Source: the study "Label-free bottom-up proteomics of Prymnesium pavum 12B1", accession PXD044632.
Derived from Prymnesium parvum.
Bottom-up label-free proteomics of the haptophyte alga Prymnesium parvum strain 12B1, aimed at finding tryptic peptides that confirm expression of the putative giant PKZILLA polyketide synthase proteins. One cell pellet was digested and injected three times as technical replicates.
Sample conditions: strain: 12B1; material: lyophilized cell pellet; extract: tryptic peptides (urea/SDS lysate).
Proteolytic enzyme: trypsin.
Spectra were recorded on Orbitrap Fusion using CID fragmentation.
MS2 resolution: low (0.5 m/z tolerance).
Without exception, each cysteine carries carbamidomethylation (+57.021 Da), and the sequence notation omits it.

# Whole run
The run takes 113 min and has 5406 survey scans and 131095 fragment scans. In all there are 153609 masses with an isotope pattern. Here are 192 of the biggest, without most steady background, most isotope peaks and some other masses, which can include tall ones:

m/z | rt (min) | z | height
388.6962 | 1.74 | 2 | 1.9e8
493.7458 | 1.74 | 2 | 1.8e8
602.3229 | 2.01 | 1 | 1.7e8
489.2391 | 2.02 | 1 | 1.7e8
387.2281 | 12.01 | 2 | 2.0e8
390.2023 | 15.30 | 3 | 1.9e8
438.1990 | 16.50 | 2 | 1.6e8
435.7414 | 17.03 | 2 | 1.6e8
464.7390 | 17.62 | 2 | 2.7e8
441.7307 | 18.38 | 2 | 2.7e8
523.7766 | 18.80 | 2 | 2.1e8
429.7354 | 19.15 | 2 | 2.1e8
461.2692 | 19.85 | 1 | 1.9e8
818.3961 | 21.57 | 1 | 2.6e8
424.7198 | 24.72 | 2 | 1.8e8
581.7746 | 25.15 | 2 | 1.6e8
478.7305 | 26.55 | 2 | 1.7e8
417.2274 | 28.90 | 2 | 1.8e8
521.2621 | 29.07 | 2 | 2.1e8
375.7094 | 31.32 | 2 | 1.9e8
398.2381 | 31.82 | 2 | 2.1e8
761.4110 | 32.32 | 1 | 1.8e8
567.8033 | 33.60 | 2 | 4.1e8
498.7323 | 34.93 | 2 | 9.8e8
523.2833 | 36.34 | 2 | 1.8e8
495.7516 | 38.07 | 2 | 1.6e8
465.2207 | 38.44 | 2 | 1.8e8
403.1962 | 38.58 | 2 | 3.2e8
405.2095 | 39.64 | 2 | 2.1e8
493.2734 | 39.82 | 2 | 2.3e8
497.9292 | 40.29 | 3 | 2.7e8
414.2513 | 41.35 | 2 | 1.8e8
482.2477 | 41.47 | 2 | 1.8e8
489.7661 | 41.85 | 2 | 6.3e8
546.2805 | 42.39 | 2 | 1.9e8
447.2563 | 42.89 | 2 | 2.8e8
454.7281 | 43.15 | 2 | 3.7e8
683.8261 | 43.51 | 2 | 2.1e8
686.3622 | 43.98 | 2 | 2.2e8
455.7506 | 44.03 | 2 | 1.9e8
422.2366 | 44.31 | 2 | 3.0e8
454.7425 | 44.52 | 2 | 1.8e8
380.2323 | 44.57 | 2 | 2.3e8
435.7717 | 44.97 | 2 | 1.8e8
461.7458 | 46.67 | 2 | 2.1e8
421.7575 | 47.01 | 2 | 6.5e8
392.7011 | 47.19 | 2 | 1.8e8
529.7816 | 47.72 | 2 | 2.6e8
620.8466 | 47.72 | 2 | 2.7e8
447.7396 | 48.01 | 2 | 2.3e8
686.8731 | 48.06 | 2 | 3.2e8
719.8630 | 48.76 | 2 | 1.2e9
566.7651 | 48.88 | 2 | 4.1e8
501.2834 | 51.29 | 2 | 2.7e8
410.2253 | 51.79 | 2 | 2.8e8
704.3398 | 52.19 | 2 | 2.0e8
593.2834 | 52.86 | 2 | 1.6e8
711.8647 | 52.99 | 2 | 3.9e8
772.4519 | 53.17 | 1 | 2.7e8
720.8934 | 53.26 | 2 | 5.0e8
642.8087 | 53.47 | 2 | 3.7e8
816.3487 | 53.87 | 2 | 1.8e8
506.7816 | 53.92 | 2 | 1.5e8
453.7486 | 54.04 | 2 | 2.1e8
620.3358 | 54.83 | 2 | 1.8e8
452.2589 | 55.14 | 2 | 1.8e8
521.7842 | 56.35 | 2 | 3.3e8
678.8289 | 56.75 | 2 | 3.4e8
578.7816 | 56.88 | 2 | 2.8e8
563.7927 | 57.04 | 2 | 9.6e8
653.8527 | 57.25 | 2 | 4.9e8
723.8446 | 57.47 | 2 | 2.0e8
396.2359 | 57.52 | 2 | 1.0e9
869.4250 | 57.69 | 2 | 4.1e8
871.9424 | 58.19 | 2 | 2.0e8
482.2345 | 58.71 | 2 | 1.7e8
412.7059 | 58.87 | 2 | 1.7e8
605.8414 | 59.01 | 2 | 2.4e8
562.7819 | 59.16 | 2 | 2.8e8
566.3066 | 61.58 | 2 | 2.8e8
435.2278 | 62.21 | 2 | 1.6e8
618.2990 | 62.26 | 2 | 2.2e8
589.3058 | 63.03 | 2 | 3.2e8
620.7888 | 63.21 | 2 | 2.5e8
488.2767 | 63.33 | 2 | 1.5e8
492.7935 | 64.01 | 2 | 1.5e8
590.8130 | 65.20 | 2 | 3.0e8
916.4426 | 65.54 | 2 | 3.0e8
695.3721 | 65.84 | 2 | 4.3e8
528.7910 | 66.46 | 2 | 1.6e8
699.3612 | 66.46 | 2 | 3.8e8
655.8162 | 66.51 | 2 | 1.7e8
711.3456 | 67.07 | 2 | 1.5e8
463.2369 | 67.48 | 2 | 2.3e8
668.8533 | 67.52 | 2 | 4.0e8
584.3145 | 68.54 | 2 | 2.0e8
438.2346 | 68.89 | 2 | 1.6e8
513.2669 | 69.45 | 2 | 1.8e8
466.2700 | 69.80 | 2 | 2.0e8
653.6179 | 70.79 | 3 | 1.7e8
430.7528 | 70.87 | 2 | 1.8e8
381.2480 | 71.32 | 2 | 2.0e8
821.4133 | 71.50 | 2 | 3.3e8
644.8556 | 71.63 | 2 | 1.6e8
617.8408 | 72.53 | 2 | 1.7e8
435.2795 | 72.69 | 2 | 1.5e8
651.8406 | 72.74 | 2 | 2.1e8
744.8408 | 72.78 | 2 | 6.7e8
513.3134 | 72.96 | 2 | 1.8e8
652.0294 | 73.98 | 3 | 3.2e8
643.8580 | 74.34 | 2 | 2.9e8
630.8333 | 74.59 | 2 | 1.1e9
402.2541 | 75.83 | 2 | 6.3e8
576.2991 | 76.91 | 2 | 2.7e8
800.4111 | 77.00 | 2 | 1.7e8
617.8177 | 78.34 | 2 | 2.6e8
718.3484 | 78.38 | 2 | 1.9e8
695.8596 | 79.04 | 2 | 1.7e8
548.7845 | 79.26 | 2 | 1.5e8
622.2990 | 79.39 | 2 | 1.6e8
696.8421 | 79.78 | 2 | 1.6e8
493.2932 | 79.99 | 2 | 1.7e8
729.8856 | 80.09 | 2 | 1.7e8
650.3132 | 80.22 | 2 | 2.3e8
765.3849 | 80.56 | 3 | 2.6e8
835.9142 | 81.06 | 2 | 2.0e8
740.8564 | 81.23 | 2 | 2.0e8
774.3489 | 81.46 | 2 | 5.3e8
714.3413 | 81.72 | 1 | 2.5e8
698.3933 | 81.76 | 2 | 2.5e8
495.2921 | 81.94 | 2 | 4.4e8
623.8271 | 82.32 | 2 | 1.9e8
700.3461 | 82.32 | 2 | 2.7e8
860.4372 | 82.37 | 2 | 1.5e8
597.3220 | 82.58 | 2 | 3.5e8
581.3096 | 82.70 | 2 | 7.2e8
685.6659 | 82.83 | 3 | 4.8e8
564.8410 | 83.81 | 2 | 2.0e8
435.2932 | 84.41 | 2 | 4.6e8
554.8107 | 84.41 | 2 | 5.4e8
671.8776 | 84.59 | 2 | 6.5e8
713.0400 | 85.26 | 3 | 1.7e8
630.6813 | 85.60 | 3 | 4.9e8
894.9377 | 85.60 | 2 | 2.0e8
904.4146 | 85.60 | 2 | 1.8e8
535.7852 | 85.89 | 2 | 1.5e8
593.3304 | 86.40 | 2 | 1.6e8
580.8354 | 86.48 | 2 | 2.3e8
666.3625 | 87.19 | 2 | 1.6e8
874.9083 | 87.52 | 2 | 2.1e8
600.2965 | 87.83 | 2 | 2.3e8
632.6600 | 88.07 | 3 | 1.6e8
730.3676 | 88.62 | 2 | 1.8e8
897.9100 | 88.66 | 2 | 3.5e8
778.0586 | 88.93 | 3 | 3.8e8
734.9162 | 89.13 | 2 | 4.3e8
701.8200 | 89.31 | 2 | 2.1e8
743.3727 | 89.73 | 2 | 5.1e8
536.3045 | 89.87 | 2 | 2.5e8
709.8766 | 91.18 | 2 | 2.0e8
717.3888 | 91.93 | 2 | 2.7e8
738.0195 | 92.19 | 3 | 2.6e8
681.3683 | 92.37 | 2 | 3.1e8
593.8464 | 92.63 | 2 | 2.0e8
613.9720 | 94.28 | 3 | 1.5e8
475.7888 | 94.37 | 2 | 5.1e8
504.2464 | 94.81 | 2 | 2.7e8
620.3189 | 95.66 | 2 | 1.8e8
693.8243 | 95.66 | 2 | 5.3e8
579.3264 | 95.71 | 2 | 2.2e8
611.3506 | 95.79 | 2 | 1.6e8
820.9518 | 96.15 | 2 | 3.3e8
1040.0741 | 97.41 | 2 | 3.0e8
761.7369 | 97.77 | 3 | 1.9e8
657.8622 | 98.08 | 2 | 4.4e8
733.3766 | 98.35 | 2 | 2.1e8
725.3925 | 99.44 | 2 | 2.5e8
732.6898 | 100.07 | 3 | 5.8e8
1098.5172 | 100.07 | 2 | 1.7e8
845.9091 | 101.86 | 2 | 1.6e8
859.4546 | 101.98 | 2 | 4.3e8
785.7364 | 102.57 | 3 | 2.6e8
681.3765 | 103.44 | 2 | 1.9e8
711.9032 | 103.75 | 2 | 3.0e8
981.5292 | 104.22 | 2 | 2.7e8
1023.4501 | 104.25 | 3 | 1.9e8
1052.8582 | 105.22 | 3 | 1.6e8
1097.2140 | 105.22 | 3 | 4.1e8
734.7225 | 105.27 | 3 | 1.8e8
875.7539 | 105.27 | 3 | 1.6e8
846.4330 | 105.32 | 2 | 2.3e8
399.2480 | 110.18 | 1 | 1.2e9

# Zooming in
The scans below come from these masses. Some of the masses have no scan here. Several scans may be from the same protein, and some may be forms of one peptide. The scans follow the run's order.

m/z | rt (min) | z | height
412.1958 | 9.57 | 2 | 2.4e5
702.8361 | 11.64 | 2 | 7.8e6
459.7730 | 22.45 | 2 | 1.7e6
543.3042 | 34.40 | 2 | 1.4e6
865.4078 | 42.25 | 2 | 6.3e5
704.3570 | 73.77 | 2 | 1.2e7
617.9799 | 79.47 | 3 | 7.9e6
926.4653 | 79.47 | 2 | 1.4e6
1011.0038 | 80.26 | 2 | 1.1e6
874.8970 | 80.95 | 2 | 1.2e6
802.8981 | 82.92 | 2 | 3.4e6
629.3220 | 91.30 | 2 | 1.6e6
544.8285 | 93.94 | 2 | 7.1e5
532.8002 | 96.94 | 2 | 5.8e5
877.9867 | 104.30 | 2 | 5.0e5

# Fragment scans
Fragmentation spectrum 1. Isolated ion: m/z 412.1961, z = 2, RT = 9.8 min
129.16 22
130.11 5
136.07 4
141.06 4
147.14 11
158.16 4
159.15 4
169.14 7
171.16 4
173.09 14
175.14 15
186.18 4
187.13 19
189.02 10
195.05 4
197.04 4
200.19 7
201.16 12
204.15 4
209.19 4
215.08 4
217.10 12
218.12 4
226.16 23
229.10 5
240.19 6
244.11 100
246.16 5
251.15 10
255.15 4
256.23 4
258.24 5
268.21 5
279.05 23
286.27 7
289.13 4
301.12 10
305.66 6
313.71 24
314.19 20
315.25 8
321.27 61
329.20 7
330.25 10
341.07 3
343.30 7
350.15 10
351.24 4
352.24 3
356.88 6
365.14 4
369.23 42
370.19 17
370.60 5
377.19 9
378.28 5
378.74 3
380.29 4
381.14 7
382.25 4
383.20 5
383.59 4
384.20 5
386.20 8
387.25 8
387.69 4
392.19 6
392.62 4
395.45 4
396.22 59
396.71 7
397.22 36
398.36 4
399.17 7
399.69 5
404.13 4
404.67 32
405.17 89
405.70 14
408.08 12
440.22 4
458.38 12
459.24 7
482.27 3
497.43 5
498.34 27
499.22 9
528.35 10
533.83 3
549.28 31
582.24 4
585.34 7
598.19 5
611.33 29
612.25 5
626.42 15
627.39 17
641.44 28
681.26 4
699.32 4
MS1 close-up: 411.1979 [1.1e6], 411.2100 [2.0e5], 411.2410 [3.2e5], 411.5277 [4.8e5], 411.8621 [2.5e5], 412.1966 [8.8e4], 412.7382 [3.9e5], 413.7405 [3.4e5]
Peptide matches: unknown

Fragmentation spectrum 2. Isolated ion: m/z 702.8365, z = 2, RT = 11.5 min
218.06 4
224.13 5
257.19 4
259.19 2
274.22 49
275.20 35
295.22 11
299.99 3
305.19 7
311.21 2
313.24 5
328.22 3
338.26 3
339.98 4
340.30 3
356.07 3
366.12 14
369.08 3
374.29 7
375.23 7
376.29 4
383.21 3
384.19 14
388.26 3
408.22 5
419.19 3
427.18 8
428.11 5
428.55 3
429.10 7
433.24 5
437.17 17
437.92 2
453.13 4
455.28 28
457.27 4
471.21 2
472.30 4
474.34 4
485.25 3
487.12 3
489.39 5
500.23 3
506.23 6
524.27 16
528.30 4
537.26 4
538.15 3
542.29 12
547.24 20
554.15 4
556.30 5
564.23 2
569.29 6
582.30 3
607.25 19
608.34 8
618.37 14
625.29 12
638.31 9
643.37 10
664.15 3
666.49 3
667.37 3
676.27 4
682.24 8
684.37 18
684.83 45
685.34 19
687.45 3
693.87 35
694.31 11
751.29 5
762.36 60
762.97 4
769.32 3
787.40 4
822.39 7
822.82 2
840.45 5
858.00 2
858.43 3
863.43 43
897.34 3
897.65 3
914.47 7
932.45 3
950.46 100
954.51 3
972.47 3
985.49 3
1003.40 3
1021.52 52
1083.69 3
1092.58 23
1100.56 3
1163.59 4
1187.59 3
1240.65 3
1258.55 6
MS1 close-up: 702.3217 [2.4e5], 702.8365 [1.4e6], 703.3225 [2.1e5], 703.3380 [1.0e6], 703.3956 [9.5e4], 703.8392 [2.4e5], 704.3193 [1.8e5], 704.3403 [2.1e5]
Peptide matches:
  GPSAAASTGSANQSAK [high, 99%]
Protein: 2-oxoglutarate dehydrogenase, mitochondrial (AB1Y20_005154, A0AB34J521)
Explained peaks:
y(3): 305.19
y(4): 433.24
y(5): 547.24
y(6): 618.37
y(8): 762.36
y(9): 863.43
y(10): 950.46
y(11): 1021.52
y(12): 1092.58
y(13): 1163.59
b(4): 313.24
b(5): 384.19
b(6): 455.28
b(7): 542.29
b(8): 643.37
b(10): 787.40
b(11): 858.43
b(12): 972.47
b(13): 1100.56
b(14): 1187.59
b(15): 1258.55
y(7)-H2O: 687.45
y(10)-H2O: 932.45
b(3)-H2O: 224.13
b(4)-H2O: 295.22
b(5)-H2O: 366.12
b(6)-H2O: 437.17
b(7)-H2O: 524.27
b(8)-H2O: 625.29
b(9)-H2O: 682.24
b(10)-H2O: 769.32
b(11)-H2O: 840.45
b(12)-H2O: 954.51
b(15)-H2O: 1240.65
a(6): 427.18
precursor-H2O 2+: 693.87

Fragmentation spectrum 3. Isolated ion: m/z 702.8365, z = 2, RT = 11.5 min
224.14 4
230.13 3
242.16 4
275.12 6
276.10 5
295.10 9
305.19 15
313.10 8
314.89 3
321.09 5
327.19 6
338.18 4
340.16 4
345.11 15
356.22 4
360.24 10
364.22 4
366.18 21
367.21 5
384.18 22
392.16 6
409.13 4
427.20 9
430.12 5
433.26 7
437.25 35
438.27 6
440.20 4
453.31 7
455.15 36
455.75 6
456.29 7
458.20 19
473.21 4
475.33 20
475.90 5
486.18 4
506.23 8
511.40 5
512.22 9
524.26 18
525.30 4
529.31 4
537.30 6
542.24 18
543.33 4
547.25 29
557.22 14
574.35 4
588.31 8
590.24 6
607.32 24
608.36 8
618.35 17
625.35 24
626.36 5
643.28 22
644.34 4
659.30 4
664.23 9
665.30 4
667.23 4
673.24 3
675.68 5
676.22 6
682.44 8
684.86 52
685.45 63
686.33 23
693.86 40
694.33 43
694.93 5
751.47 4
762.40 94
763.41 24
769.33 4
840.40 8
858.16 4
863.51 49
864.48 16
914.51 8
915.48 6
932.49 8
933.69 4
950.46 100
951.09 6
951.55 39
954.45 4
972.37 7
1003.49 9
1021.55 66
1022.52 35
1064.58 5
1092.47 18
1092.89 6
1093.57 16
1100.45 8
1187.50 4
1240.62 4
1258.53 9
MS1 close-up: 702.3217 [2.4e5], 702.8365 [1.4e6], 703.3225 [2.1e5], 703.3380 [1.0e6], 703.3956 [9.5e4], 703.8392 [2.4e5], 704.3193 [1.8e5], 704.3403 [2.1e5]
The same precursor as scan 2 and at about the same time. Recurring here: that scan's y(4), y(5), y(6), y(8), y(9), y(10), y(11) and y(12).
Peptide matches:
  GPSAAASTGSANQSAK [high, 99%]
Protein: 2-oxoglutarate dehydrogenase, mitochondrial (AB1Y20_005154, A0AB34J521)
Explained peaks:
y(3): 305.19
y(4): 433.26
y(5): 547.25
y(6): 618.35
y(8): 762.40
y(9): 863.51
y(10): 950.46
y(11): 1021.55
y(12): 1092.47
b(3): 242.16
b(4): 313.10
b(5): 384.18
b(6): 455.15
b(7): 542.24
b(8): 643.28
b(12): 972.37
b(13): 1100.45
b(14): 1187.50
b(15): 1258.53
y(5)-H2O: 529.31
y(10)-H2O: 932.49
y(11)-H2O: 1003.49
b(3)-H2O: 224.14
b(4)-H2O: 295.10
b(5)-H2O: 366.18
b(6)-H2O: 437.25
b(7)-H2O: 524.26
b(8)-H2O: 625.35
b(10)-H2O: 769.33
b(11)-H2O: 840.40
b(12)-H2O: 954.45
b(15)-H2O: 1240.62
a(5): 356.22
a(6): 427.20
precursor-H2O 2+: 693.86
b(5)-H2O 13C: 367.21
b(6)-H2O 13C: 438.27
b(7)-H2O 13C: 525.30
b(7) 13C: 543.33
b(8)-H2O 13C: 626.36
b(8) 13C: 644.34
y(8) 13C: 763.41
y(9) 13C: 864.48
y(10)-H2O 13C: 933.69
y(11) 13C: 1022.52

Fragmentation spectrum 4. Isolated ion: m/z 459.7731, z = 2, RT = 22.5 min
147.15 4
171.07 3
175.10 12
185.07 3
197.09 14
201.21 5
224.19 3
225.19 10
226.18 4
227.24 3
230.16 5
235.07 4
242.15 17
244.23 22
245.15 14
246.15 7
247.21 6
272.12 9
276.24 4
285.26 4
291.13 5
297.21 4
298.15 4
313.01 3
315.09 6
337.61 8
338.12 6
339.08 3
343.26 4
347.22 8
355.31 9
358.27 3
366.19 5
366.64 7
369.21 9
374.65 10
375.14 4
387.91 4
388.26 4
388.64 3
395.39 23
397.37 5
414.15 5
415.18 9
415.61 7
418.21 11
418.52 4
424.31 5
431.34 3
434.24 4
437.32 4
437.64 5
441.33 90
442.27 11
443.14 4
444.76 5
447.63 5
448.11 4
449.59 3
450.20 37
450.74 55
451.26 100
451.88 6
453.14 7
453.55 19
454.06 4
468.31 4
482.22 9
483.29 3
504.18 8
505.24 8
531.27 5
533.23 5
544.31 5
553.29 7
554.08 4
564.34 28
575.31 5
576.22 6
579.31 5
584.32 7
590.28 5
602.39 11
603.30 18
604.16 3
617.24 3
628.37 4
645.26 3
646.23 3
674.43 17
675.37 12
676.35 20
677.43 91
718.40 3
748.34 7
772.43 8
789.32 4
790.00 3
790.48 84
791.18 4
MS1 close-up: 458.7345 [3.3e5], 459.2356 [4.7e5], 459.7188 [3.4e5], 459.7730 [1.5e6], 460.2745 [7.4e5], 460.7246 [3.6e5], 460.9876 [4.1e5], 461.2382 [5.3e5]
Peptide matches:
  KLILCSGK [high, 99%]
Protein: 2-oxoglutarate dehydrogenase, mitochondrial (AB1Y20_005154, A0AB34J521)
Explained peaks:
y(1): 147.15
y(3): 291.13
y(4): 451.26
y(5): 564.34
y(6): 677.43
y(7): 790.48
b(2): 242.15
b(3): 355.31
b(4): 468.31
b(5): 628.37
y(4)-NH3: 434.24
b(2)-H2O: 224.19
b(2)-NH3: 225.19
precursor-H2O 2+: 450.74

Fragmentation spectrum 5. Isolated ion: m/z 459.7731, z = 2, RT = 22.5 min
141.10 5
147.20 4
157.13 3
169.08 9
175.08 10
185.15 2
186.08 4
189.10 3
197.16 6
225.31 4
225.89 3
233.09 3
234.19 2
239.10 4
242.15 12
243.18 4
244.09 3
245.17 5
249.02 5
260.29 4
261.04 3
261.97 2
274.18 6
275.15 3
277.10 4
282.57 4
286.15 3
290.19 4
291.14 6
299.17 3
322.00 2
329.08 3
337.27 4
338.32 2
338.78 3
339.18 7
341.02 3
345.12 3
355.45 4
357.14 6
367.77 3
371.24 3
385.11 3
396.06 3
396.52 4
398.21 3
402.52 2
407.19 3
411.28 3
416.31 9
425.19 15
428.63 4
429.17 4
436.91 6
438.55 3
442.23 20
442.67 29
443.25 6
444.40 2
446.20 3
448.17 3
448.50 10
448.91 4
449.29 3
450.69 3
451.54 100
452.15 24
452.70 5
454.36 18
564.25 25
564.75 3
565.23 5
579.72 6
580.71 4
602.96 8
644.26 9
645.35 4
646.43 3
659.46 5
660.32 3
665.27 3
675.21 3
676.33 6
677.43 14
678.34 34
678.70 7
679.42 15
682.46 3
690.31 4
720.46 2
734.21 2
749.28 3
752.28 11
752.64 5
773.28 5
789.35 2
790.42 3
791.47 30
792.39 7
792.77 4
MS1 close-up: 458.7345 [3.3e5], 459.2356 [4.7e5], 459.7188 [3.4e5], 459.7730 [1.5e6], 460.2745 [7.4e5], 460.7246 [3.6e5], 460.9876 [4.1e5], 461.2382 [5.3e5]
The same precursor as scan 4 and at about the same time. The peaks in common include that scan's b(2), y(1), y(3), y(5), y(6) and y(7).
Peptide matches:
  KLILCSGK [fairly high, 95%]
Protein: 2-oxoglutarate dehydrogenase, mitochondrial (AB1Y20_005154, A0AB34J521)
Explained peaks:
y(1): 147.20
y(3): 291.14
y(5): 564.25
y(6): 677.43
y(7): 790.42
b(2): 242.15
b(3)-H2O: 337.27

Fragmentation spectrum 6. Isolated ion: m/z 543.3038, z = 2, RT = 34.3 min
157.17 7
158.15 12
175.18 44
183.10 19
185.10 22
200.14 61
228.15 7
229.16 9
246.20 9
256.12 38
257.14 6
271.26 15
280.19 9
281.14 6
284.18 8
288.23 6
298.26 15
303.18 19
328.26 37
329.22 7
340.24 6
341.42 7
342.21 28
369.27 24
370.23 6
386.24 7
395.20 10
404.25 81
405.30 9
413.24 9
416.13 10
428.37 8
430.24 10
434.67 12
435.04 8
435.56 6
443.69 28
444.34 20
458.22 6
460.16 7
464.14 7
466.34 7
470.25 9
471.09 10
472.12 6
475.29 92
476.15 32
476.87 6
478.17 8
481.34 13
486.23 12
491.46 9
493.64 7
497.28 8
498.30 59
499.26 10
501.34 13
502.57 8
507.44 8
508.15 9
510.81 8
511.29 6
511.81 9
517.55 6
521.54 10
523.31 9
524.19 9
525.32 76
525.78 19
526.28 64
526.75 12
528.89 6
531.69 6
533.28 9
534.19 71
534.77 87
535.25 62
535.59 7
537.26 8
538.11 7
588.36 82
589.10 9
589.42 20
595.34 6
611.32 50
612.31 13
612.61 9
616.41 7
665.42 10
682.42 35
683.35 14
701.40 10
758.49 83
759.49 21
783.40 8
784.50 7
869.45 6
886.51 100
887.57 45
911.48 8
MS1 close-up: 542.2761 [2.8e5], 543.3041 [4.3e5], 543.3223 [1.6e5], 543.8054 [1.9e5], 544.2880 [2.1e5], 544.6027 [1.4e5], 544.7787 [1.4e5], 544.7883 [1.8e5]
Peptide matches:
  AQQGLLATQR [high, 99%]
Protein: Uncharacterized protein (AB1Y20_012828, A0AB34IMH9)
Explained peaks:
y(1): 175.18
y(2): 303.18
y(3): 404.25
y(4): 475.29
y(5): 588.36
y(6): 701.40
y(7): 758.49
y(8): 886.51
b(2): 200.14
b(3): 328.26
b(5): 498.30
b(6): 611.32
b(7): 682.42
b(8): 783.40
b(9): 911.48
y(1)-H2O: 157.17
y(1)-NH3: 158.15
y(3)-H2O: 386.24
y(4)-NH3: 458.22
y(8)-NH3: 869.45
b(2)-NH3: 183.10
b(5)-NH3: 481.34
b(7)-NH3: 665.42
a(5): 470.25
precursor-H2O 2+: 534.19
y(3) 13C: 405.30
y(4) 13C: 476.15
b(5) 13C: 499.26
b(6) 13C: 612.31
b(7) 13C: 683.35
y(7) 13C: 759.49
y(8) 13C: 887.57

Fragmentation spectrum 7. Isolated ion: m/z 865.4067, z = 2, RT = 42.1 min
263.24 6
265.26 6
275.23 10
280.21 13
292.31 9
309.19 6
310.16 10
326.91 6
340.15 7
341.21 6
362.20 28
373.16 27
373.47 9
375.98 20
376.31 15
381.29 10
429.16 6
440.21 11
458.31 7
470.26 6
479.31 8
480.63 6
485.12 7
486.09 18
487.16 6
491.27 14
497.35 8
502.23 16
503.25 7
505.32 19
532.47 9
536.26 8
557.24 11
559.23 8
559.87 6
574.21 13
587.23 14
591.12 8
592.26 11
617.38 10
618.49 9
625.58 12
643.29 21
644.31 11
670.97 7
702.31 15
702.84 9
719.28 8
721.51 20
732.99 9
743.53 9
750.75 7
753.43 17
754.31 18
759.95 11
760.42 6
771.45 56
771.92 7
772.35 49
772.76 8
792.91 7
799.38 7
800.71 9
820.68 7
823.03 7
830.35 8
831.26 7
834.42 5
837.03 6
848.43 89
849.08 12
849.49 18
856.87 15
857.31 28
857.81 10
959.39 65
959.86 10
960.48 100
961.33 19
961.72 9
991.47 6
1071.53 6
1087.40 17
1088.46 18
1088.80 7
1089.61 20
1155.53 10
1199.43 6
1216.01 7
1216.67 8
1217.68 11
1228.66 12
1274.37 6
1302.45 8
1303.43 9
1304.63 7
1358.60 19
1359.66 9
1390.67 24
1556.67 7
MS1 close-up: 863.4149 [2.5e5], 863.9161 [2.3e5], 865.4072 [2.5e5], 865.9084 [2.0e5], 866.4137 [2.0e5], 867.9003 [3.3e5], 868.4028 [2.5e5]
Peptide matches:
  VLQSSQQPNMDEPTR [high, 99%]
Protein: Nucleoporin Nup133/Nup155-like C-terminal domain-containing protein (AB1Y20_014887, A0AB34JWT0)
Explained peaks:
y(3): 373.16
y(4): 502.23
y(5): 617.38
y(8): 959.39
y(9): 1087.40
y(11): 1302.45
b(3): 341.21
b(6): 643.29
b(7): 771.45
b(11): 1228.66
y(4)-NH3: 485.12
b(7)-H2O: 753.43
b(7)-NH3: 754.31
y(4) 13C: 503.25
b(6) 13C: 644.31

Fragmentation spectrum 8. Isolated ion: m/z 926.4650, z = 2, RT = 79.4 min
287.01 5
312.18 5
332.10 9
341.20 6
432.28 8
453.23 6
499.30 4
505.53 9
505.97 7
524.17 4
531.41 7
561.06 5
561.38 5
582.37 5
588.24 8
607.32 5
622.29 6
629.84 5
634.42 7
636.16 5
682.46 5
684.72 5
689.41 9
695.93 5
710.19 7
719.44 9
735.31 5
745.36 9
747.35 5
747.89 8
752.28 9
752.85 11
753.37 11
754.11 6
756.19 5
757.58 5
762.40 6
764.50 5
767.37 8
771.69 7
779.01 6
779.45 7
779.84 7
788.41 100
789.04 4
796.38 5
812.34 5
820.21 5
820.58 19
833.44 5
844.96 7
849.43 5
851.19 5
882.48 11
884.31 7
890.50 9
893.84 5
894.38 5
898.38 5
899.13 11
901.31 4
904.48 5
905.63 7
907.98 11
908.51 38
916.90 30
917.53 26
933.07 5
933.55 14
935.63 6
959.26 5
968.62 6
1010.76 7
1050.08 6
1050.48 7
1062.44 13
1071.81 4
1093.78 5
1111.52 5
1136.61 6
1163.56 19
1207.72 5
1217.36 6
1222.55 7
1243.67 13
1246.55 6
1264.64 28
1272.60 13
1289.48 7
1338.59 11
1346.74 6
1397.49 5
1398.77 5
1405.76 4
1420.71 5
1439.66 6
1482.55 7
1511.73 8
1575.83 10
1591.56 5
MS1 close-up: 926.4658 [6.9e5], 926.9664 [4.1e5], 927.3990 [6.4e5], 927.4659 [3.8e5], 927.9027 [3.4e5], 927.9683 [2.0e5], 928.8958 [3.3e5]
Peptide matches:
  YLPDVTTELTSDDKVR [high, 99%]
Protein: 2-oxoglutarate dehydrogenase, mitochondrial (AB1Y20_005154, A0AB34J521)
Explained peaks:
y(6): 719.44
y(7): 820.58
y(8): 933.55
y(9): 1062.44
y(10): 1163.56
y(10) 2+: 582.37
y(11): 1264.64
y(14): 1575.83
y(14) 2+: 788.41
y(15) 2+: 844.96
b(5): 588.24
b(6): 689.41
y(4)-H2O: 499.30
y(12)-NH3: 1346.74
a(7): 762.40
precursor-H2O 2+: 917.53

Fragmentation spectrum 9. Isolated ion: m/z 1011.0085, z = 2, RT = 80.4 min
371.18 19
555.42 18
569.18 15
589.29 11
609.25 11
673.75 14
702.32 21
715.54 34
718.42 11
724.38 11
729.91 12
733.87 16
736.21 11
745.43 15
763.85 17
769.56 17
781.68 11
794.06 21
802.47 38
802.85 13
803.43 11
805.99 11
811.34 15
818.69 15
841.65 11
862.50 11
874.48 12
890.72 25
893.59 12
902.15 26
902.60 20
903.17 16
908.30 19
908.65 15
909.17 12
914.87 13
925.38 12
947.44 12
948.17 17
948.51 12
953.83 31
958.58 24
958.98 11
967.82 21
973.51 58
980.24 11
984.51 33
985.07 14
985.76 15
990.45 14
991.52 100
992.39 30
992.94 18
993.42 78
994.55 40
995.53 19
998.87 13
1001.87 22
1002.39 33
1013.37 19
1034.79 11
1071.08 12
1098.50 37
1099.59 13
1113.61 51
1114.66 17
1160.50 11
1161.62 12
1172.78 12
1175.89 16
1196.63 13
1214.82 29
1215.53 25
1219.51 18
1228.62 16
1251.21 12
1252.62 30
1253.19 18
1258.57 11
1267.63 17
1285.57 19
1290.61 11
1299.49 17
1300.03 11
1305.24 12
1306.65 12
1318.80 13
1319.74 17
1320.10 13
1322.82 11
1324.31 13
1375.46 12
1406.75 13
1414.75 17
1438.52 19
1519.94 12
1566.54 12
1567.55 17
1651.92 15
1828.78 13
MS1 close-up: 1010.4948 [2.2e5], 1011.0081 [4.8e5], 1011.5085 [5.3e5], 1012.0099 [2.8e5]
Peptide matches:
  AYSTLAEATTPLSSQEPVR [fairly high, 90%]
Protein: Nucleoporin Nup133/Nup155-like C-terminal domain-containing protein (AB1Y20_014887, A0AB34JWT0)
Explained peaks:
y(3): 371.18
y(6): 715.54
y(7): 802.47
y(10): 1113.61
y(11): 1214.82
y(12): 1285.57
y(13): 1414.75
b(7): 736.21
b(9): 908.30
b(12): 1219.51
b(13): 1306.65
b(6)-H2O: 589.29
b(7)-H2O: 718.42
b(10)-H2O: 991.52
precursor-H2O 2+: 1002.39
b(10)-H2O 13C: 992.39
y(10) 13C: 1114.66

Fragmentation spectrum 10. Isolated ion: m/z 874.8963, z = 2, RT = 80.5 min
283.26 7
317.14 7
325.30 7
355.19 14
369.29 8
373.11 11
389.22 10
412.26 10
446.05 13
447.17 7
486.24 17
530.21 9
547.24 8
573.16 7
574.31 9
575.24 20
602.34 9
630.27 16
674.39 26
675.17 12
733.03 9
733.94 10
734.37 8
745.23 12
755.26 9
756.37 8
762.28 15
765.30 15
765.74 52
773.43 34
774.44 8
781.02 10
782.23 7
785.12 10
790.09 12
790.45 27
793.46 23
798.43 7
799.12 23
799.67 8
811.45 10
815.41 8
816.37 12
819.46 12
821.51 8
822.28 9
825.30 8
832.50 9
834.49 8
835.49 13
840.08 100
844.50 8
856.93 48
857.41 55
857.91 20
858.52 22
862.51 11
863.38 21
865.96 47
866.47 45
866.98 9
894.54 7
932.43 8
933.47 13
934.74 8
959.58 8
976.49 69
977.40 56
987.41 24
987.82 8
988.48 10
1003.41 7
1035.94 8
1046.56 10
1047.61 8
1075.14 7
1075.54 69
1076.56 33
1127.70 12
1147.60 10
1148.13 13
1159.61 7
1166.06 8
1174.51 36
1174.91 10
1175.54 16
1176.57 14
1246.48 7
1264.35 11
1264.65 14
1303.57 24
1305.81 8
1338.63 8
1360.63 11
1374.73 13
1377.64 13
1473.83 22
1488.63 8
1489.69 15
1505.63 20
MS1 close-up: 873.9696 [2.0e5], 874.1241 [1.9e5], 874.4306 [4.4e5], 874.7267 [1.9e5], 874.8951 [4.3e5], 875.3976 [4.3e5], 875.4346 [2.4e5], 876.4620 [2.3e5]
Peptide matches:
  YPNAEVVWCQEEPK [high, 99%]
Protein: 2-oxoglutarate dehydrogenase, mitochondrial (AB1Y20_005154, A0AB34J521)
Explained peaks:
y(3): 373.11
y(5): 630.27
y(6): 790.45
y(7): 976.49
y(8): 1075.54
y(9): 1174.51
y(10): 1303.57
y(11): 1374.73
y(13) 2+: 793.46
b(4): 446.05
b(5): 575.24
b(6): 674.39
b(7): 773.43
b(8): 959.58
b(12): 1505.63
y(3)-H2O: 355.19
a(5): 547.24
y(12) or b(12)-NH3: 1488.63
precursor-H2O 2+: 865.96
b(7) 13C: 774.44
y(8) 13C: 1076.56

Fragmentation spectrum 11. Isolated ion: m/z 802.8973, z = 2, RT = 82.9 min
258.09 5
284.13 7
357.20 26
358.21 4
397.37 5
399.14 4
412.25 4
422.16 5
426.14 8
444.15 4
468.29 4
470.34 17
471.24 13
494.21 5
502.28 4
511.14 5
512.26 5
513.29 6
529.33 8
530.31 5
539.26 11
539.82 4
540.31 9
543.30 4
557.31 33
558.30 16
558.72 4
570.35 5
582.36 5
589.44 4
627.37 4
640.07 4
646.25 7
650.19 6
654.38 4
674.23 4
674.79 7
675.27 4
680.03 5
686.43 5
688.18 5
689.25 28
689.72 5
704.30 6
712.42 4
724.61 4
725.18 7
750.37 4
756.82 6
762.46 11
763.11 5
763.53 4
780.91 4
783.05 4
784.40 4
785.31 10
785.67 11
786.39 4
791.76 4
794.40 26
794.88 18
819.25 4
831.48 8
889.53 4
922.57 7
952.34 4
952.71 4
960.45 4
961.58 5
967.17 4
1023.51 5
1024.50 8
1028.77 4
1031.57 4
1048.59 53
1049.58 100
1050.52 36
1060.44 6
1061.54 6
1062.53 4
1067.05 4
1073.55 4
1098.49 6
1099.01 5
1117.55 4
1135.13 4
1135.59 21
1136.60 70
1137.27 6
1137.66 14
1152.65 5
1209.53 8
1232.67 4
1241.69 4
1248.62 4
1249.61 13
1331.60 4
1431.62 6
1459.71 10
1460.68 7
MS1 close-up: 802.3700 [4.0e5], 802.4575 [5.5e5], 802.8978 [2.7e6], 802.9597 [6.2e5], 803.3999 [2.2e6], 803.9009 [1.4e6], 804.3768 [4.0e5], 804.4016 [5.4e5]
Peptide matches:
  VEQISPFPSDMVQK [fairly high, 90%]
Protein: 2-oxoglutarate dehydrogenase, mitochondrial (AB1Y20_005154, A0AB34J521)
Explained peaks:
y(9): 1048.59
y(10): 1135.59
y(11): 1248.62
b(3): 357.20
b(4): 470.34
b(5): 557.31
b(6): 654.38
y(9)-NH3: 1031.57
y(10)-H2O: 1117.55
b(5)-H2O: 539.26
b(7)-NH3: 784.40
a(5): 529.33
y(12) 2+ or y(6)-H2O: 689.25
precursor-NH3 2+: 794.88
b(3) 13C: 358.21
b(5) 13C: 558.30

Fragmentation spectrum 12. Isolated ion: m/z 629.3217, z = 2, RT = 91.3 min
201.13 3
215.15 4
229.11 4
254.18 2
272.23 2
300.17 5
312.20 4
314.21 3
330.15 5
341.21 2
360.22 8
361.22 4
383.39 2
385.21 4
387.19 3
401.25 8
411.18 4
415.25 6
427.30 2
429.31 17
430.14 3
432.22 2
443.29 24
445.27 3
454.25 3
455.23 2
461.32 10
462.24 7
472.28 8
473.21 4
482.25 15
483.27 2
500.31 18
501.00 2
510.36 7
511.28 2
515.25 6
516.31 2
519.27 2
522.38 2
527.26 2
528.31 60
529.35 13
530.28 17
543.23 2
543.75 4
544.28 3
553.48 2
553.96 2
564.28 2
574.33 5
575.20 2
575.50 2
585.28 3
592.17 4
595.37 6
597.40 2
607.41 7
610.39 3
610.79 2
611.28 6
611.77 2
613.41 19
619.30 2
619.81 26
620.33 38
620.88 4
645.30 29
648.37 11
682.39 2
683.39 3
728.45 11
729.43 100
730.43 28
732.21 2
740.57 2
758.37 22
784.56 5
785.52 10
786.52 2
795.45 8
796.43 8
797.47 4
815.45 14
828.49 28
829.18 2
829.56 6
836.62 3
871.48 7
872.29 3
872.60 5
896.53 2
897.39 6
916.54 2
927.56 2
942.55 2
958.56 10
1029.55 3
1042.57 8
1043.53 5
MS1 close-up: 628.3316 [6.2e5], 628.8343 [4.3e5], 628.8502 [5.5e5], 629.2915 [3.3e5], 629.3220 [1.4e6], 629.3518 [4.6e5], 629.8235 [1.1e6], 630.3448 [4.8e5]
Peptide matches:
  DLASLLDSPGNR [high, 99%]
Protein: Nucleoporin Nup133/Nup155-like C-terminal domain-containing protein (AB1Y20_014887, A0AB34JWT0)
Explained peaks:
y(4): 443.29
y(5): 530.28
y(6): 645.30
y(7): 758.37
y(8): 871.48
y(9): 958.56
y(10): 1029.55
b(2): 229.11
b(3): 300.17
b(4): 387.19
b(5): 500.31
b(6): 613.41
b(7): 728.45
b(8): 815.45
b(5)-H2O: 482.25
b(6)-H2O: 595.37
a(2): 201.13
a(5): 472.28
precursor-H2O 2+: 620.33
b(5)-H2O 13C: 483.27
y(8) 13C: 872.29

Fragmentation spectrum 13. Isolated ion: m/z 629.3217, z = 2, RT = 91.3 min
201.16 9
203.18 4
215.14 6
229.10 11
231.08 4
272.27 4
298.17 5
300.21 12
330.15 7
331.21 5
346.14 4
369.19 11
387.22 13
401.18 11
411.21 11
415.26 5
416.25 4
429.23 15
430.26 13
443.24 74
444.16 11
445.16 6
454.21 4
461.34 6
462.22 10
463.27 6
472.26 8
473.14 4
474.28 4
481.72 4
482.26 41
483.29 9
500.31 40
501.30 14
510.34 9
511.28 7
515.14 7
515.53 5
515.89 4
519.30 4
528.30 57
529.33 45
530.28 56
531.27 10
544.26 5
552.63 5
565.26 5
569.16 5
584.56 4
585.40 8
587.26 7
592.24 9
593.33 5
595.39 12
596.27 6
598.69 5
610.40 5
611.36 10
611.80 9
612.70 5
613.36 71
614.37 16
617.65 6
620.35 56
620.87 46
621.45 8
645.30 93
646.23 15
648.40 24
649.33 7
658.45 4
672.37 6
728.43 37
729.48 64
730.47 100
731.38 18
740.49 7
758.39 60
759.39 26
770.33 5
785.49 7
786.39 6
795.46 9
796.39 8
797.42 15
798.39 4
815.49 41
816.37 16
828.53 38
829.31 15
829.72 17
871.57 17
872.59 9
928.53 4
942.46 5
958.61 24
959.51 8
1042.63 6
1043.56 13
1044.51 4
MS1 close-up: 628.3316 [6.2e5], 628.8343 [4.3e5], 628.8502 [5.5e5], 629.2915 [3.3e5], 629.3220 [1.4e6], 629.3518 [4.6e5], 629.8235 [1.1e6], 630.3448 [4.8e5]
Same precursor as scan 12 and at about the same time. Shared peaks include that scan's b(7), b(8), y(4), y(5), y(6), y(7), y(8) and y(9).
Peptide matches:
  DLASLLDSPGNR [high, 99%]
Protein: Nucleoporin Nup133/Nup155-like C-terminal domain-containing protein (AB1Y20_014887, A0AB34JWT0)
Explained peaks:
y(3): 346.14
y(4): 443.24
y(5): 530.28
y(6): 645.30
y(7): 758.39
y(8): 871.57
y(9): 958.61
b(2): 229.10
b(3): 300.21
b(4): 387.22
b(5): 500.31
b(6): 613.36
b(7): 728.43
b(8): 815.49
y(7)-H2O: 740.49
b(4)-H2O: 369.19
b(5)-H2O: 482.26
b(6)-H2O: 595.39
b(8)-H2O: 797.42
a(2): 201.16
a(5): 472.26
a(6): 585.40
precursor-H2O 2+: 620.35
y(4) 13C: 444.16
b(5)-H2O 13C: 483.29
b(5) 13C: 501.30
y(5) 13C: 531.27
b(6)-H2O 13C: 596.27
b(6) 13C: 614.37
y(6) 13C: 646.23
y(7) 13C: 759.39
b(8)-H2O 13C: 798.39
b(8) 13C: 816.37
y(8) 13C: 872.59
y(9) 13C: 959.51

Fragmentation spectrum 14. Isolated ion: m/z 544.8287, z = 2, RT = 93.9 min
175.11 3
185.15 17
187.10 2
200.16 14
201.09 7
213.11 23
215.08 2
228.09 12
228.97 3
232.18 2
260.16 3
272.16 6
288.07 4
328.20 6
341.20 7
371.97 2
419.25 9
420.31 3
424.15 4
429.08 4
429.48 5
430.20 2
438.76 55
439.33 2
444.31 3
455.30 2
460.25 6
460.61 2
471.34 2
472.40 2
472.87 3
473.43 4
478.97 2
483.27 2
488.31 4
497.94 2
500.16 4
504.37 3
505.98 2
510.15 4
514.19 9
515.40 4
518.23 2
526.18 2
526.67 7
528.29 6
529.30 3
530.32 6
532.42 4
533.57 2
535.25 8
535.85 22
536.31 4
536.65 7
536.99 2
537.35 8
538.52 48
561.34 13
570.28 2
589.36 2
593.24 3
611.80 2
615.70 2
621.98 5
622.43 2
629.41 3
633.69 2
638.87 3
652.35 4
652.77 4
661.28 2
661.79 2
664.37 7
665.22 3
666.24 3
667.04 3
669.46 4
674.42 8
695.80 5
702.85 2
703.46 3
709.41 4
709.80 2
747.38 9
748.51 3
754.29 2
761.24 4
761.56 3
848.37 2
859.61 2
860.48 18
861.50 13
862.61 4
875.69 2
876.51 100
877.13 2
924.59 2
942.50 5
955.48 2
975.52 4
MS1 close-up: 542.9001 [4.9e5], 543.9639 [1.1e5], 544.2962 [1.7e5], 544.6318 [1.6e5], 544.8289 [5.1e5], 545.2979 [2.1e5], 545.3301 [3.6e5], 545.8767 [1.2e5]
Peptide matches:
  LVDSITSLLK [high, 99%]
Protein: ubiquitinyl hydrolase 1 (AB1Y20_014561, A0AB34IED0)
Explained peaks:
y(2): 260.16
y(4): 460.25
y(5): 561.34
y(6): 674.42
y(7): 761.56
y(8): 876.51
y(8) 2+: 438.76
y(9): 975.52
b(2): 213.11
b(3): 328.20
b(5): 528.29
b(6): 629.41
b(9): 942.50
a(2): 185.15
precursor-H2O 2+: 535.85
b(5) 13C: 529.30

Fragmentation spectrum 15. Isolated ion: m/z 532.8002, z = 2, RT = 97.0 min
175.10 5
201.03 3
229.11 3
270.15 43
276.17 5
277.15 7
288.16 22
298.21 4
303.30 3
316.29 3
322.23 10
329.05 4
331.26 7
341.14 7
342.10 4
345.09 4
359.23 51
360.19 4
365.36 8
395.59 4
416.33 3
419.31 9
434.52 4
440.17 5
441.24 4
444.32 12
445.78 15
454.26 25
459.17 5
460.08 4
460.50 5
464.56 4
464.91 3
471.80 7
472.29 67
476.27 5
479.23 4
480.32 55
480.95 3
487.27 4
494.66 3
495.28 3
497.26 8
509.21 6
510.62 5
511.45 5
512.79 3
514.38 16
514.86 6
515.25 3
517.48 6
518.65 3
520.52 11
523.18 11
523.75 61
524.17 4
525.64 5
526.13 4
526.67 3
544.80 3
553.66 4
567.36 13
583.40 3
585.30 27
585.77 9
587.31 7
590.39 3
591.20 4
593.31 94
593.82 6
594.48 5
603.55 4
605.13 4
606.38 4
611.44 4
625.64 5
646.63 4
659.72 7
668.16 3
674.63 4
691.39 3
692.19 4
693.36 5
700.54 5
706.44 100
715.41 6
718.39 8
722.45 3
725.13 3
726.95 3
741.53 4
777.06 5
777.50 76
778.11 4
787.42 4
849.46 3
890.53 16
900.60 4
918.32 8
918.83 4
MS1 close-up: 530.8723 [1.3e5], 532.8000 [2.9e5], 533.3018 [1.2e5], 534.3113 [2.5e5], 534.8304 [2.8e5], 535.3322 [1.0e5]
Peptide matches:
  SSLAILDFAK [high, 99%]
Protein: Nucleoporin Nup133/Nup155-like C-terminal domain-containing protein (AB1Y20_014887, A0AB34JWT0)
Explained peaks:
y(4): 480.32
y(5): 593.31
y(6): 706.44
y(7): 777.50
y(8): 890.53
y(8) 2+: 445.78
b(2): 175.10
b(3): 288.16
b(4): 359.23
b(5): 472.29
b(6): 585.30
b(3)-H2O: 270.15
b(4)-H2O: 341.14
b(5)-H2O: 454.26
b(6)-H2O: 567.36
b(9)-H2O: 900.60
a(4): 331.26
a(5): 444.32
precursor-H2O 2+: 523.75
b(4) 13C: 360.19

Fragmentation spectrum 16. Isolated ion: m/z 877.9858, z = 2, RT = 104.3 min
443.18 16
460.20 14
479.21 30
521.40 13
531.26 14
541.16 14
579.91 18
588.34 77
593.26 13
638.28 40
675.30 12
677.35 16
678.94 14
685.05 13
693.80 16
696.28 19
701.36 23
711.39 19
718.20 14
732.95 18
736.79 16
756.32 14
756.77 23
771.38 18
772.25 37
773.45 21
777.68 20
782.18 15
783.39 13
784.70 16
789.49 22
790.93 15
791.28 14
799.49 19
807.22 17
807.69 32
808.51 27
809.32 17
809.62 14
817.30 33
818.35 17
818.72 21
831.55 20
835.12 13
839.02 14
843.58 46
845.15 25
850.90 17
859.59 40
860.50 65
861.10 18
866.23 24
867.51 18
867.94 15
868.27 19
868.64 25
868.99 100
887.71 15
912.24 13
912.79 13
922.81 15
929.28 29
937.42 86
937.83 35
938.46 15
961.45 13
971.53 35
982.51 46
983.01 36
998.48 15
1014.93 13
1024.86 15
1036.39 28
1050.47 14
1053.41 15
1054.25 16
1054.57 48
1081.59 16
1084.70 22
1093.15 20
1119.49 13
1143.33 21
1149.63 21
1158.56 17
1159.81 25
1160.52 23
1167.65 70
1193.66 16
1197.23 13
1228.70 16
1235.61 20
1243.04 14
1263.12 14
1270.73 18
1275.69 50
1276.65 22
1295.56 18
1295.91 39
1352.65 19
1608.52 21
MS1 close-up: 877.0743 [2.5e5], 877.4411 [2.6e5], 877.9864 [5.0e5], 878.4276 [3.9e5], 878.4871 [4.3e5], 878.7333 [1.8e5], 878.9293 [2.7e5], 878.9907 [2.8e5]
Peptide matches:
  ASQSLALLQAALGAGQQK [high, 99%]
Protein: ubiquitinyl hydrolase 1 (AB1Y20_014561, A0AB34IED0)
Explained peaks:
y(4): 460.20
y(5): 531.26
y(6): 588.34
y(7): 701.36
y(8): 772.25
y(9): 843.58
y(10): 971.53
y(11): 1084.70
b(11): 1054.57
b(12): 1167.65
b(12)-H2O: 1149.63
precursor-H2O 2+: 868.99

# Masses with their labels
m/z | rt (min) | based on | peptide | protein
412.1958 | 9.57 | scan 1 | unlabelled | -
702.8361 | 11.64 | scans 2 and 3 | GPSAAASTGSANQSAK | 2-oxoglutarate dehydrogenase, mitochondrial (A0AB34J521)
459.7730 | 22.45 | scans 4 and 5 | KLILCSGK | 2-oxoglutarate dehydrogenase, mitochondrial (A0AB34J521)
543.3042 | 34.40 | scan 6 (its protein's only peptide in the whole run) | AQQGLLATQR | Uncharacterized protein (A0AB34IMH9) (rests on one peptide)
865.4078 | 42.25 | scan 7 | VLQSSQQPNMDEPTR | Nucleoporin Nup133/Nup155-like C-terminal domain-containing protein (A0AB34JWT0)
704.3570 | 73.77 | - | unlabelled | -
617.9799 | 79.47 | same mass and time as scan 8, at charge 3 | YLPDVTTELTSDDKVR | 2-oxoglutarate dehydrogenase, mitochondrial (A0AB34J521)
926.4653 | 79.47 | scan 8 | YLPDVTTELTSDDKVR | 2-oxoglutarate dehydrogenase, mitochondrial (A0AB34J521)
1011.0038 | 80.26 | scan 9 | AYSTLAEATTPLSSQEPVR | Nucleoporin Nup133/Nup155-like C-terminal domain-containing protein (A0AB34JWT0)
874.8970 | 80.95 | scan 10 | YPNAEVVWCQEEPK | 2-oxoglutarate dehydrogenase, mitochondrial (A0AB34J521)
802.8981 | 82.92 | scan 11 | VEQISPFPSDMVQK | 2-oxoglutarate dehydrogenase, mitochondrial (A0AB34J521)
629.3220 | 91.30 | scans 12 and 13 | DLASLLDSPGNR | Nucleoporin Nup133/Nup155-like C-terminal domain-containing protein (A0AB34JWT0)
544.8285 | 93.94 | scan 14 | LVDSITSLLK | ubiquitinyl hydrolase 1 (A0AB34IED0)
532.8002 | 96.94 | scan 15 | SSLAILDFAK | Nucleoporin Nup133/Nup155-like C-terminal domain-containing protein (A0AB34JWT0)
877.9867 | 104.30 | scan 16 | ASQSLALLQAALGAGQQK | ubiquitinyl hydrolase 1 (A0AB34IED0)

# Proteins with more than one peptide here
- Scans 2, 3, 4, 5, 8, 10 and 11: 5 peptides of 2-oxoglutarate dehydrogenase, mitochondrial (AB1Y20_005154, A0AB34J521). These scans cover residues 984-1007, 1029-1042, 1047-1060 and 1090-1105 of its 1116 residues.
- Scans 7, 9, 12, 13 and 15: 4 peptides of Nucleoporin Nup133/Nup155-like C-terminal domain-containing protein (AB1Y20_014887, A0AB34JWT0). These scans cover residues 121-135, 377-395, 450-461 and 498-507 of its 705 residues.
- Scans 14 and 16: 2 peptides of ubiquitinyl hydrolase 1 (AB1Y20_014561, A0AB34IED0). These scans cover residues 1450-1459 and 2925-2942 of its 3357 residues.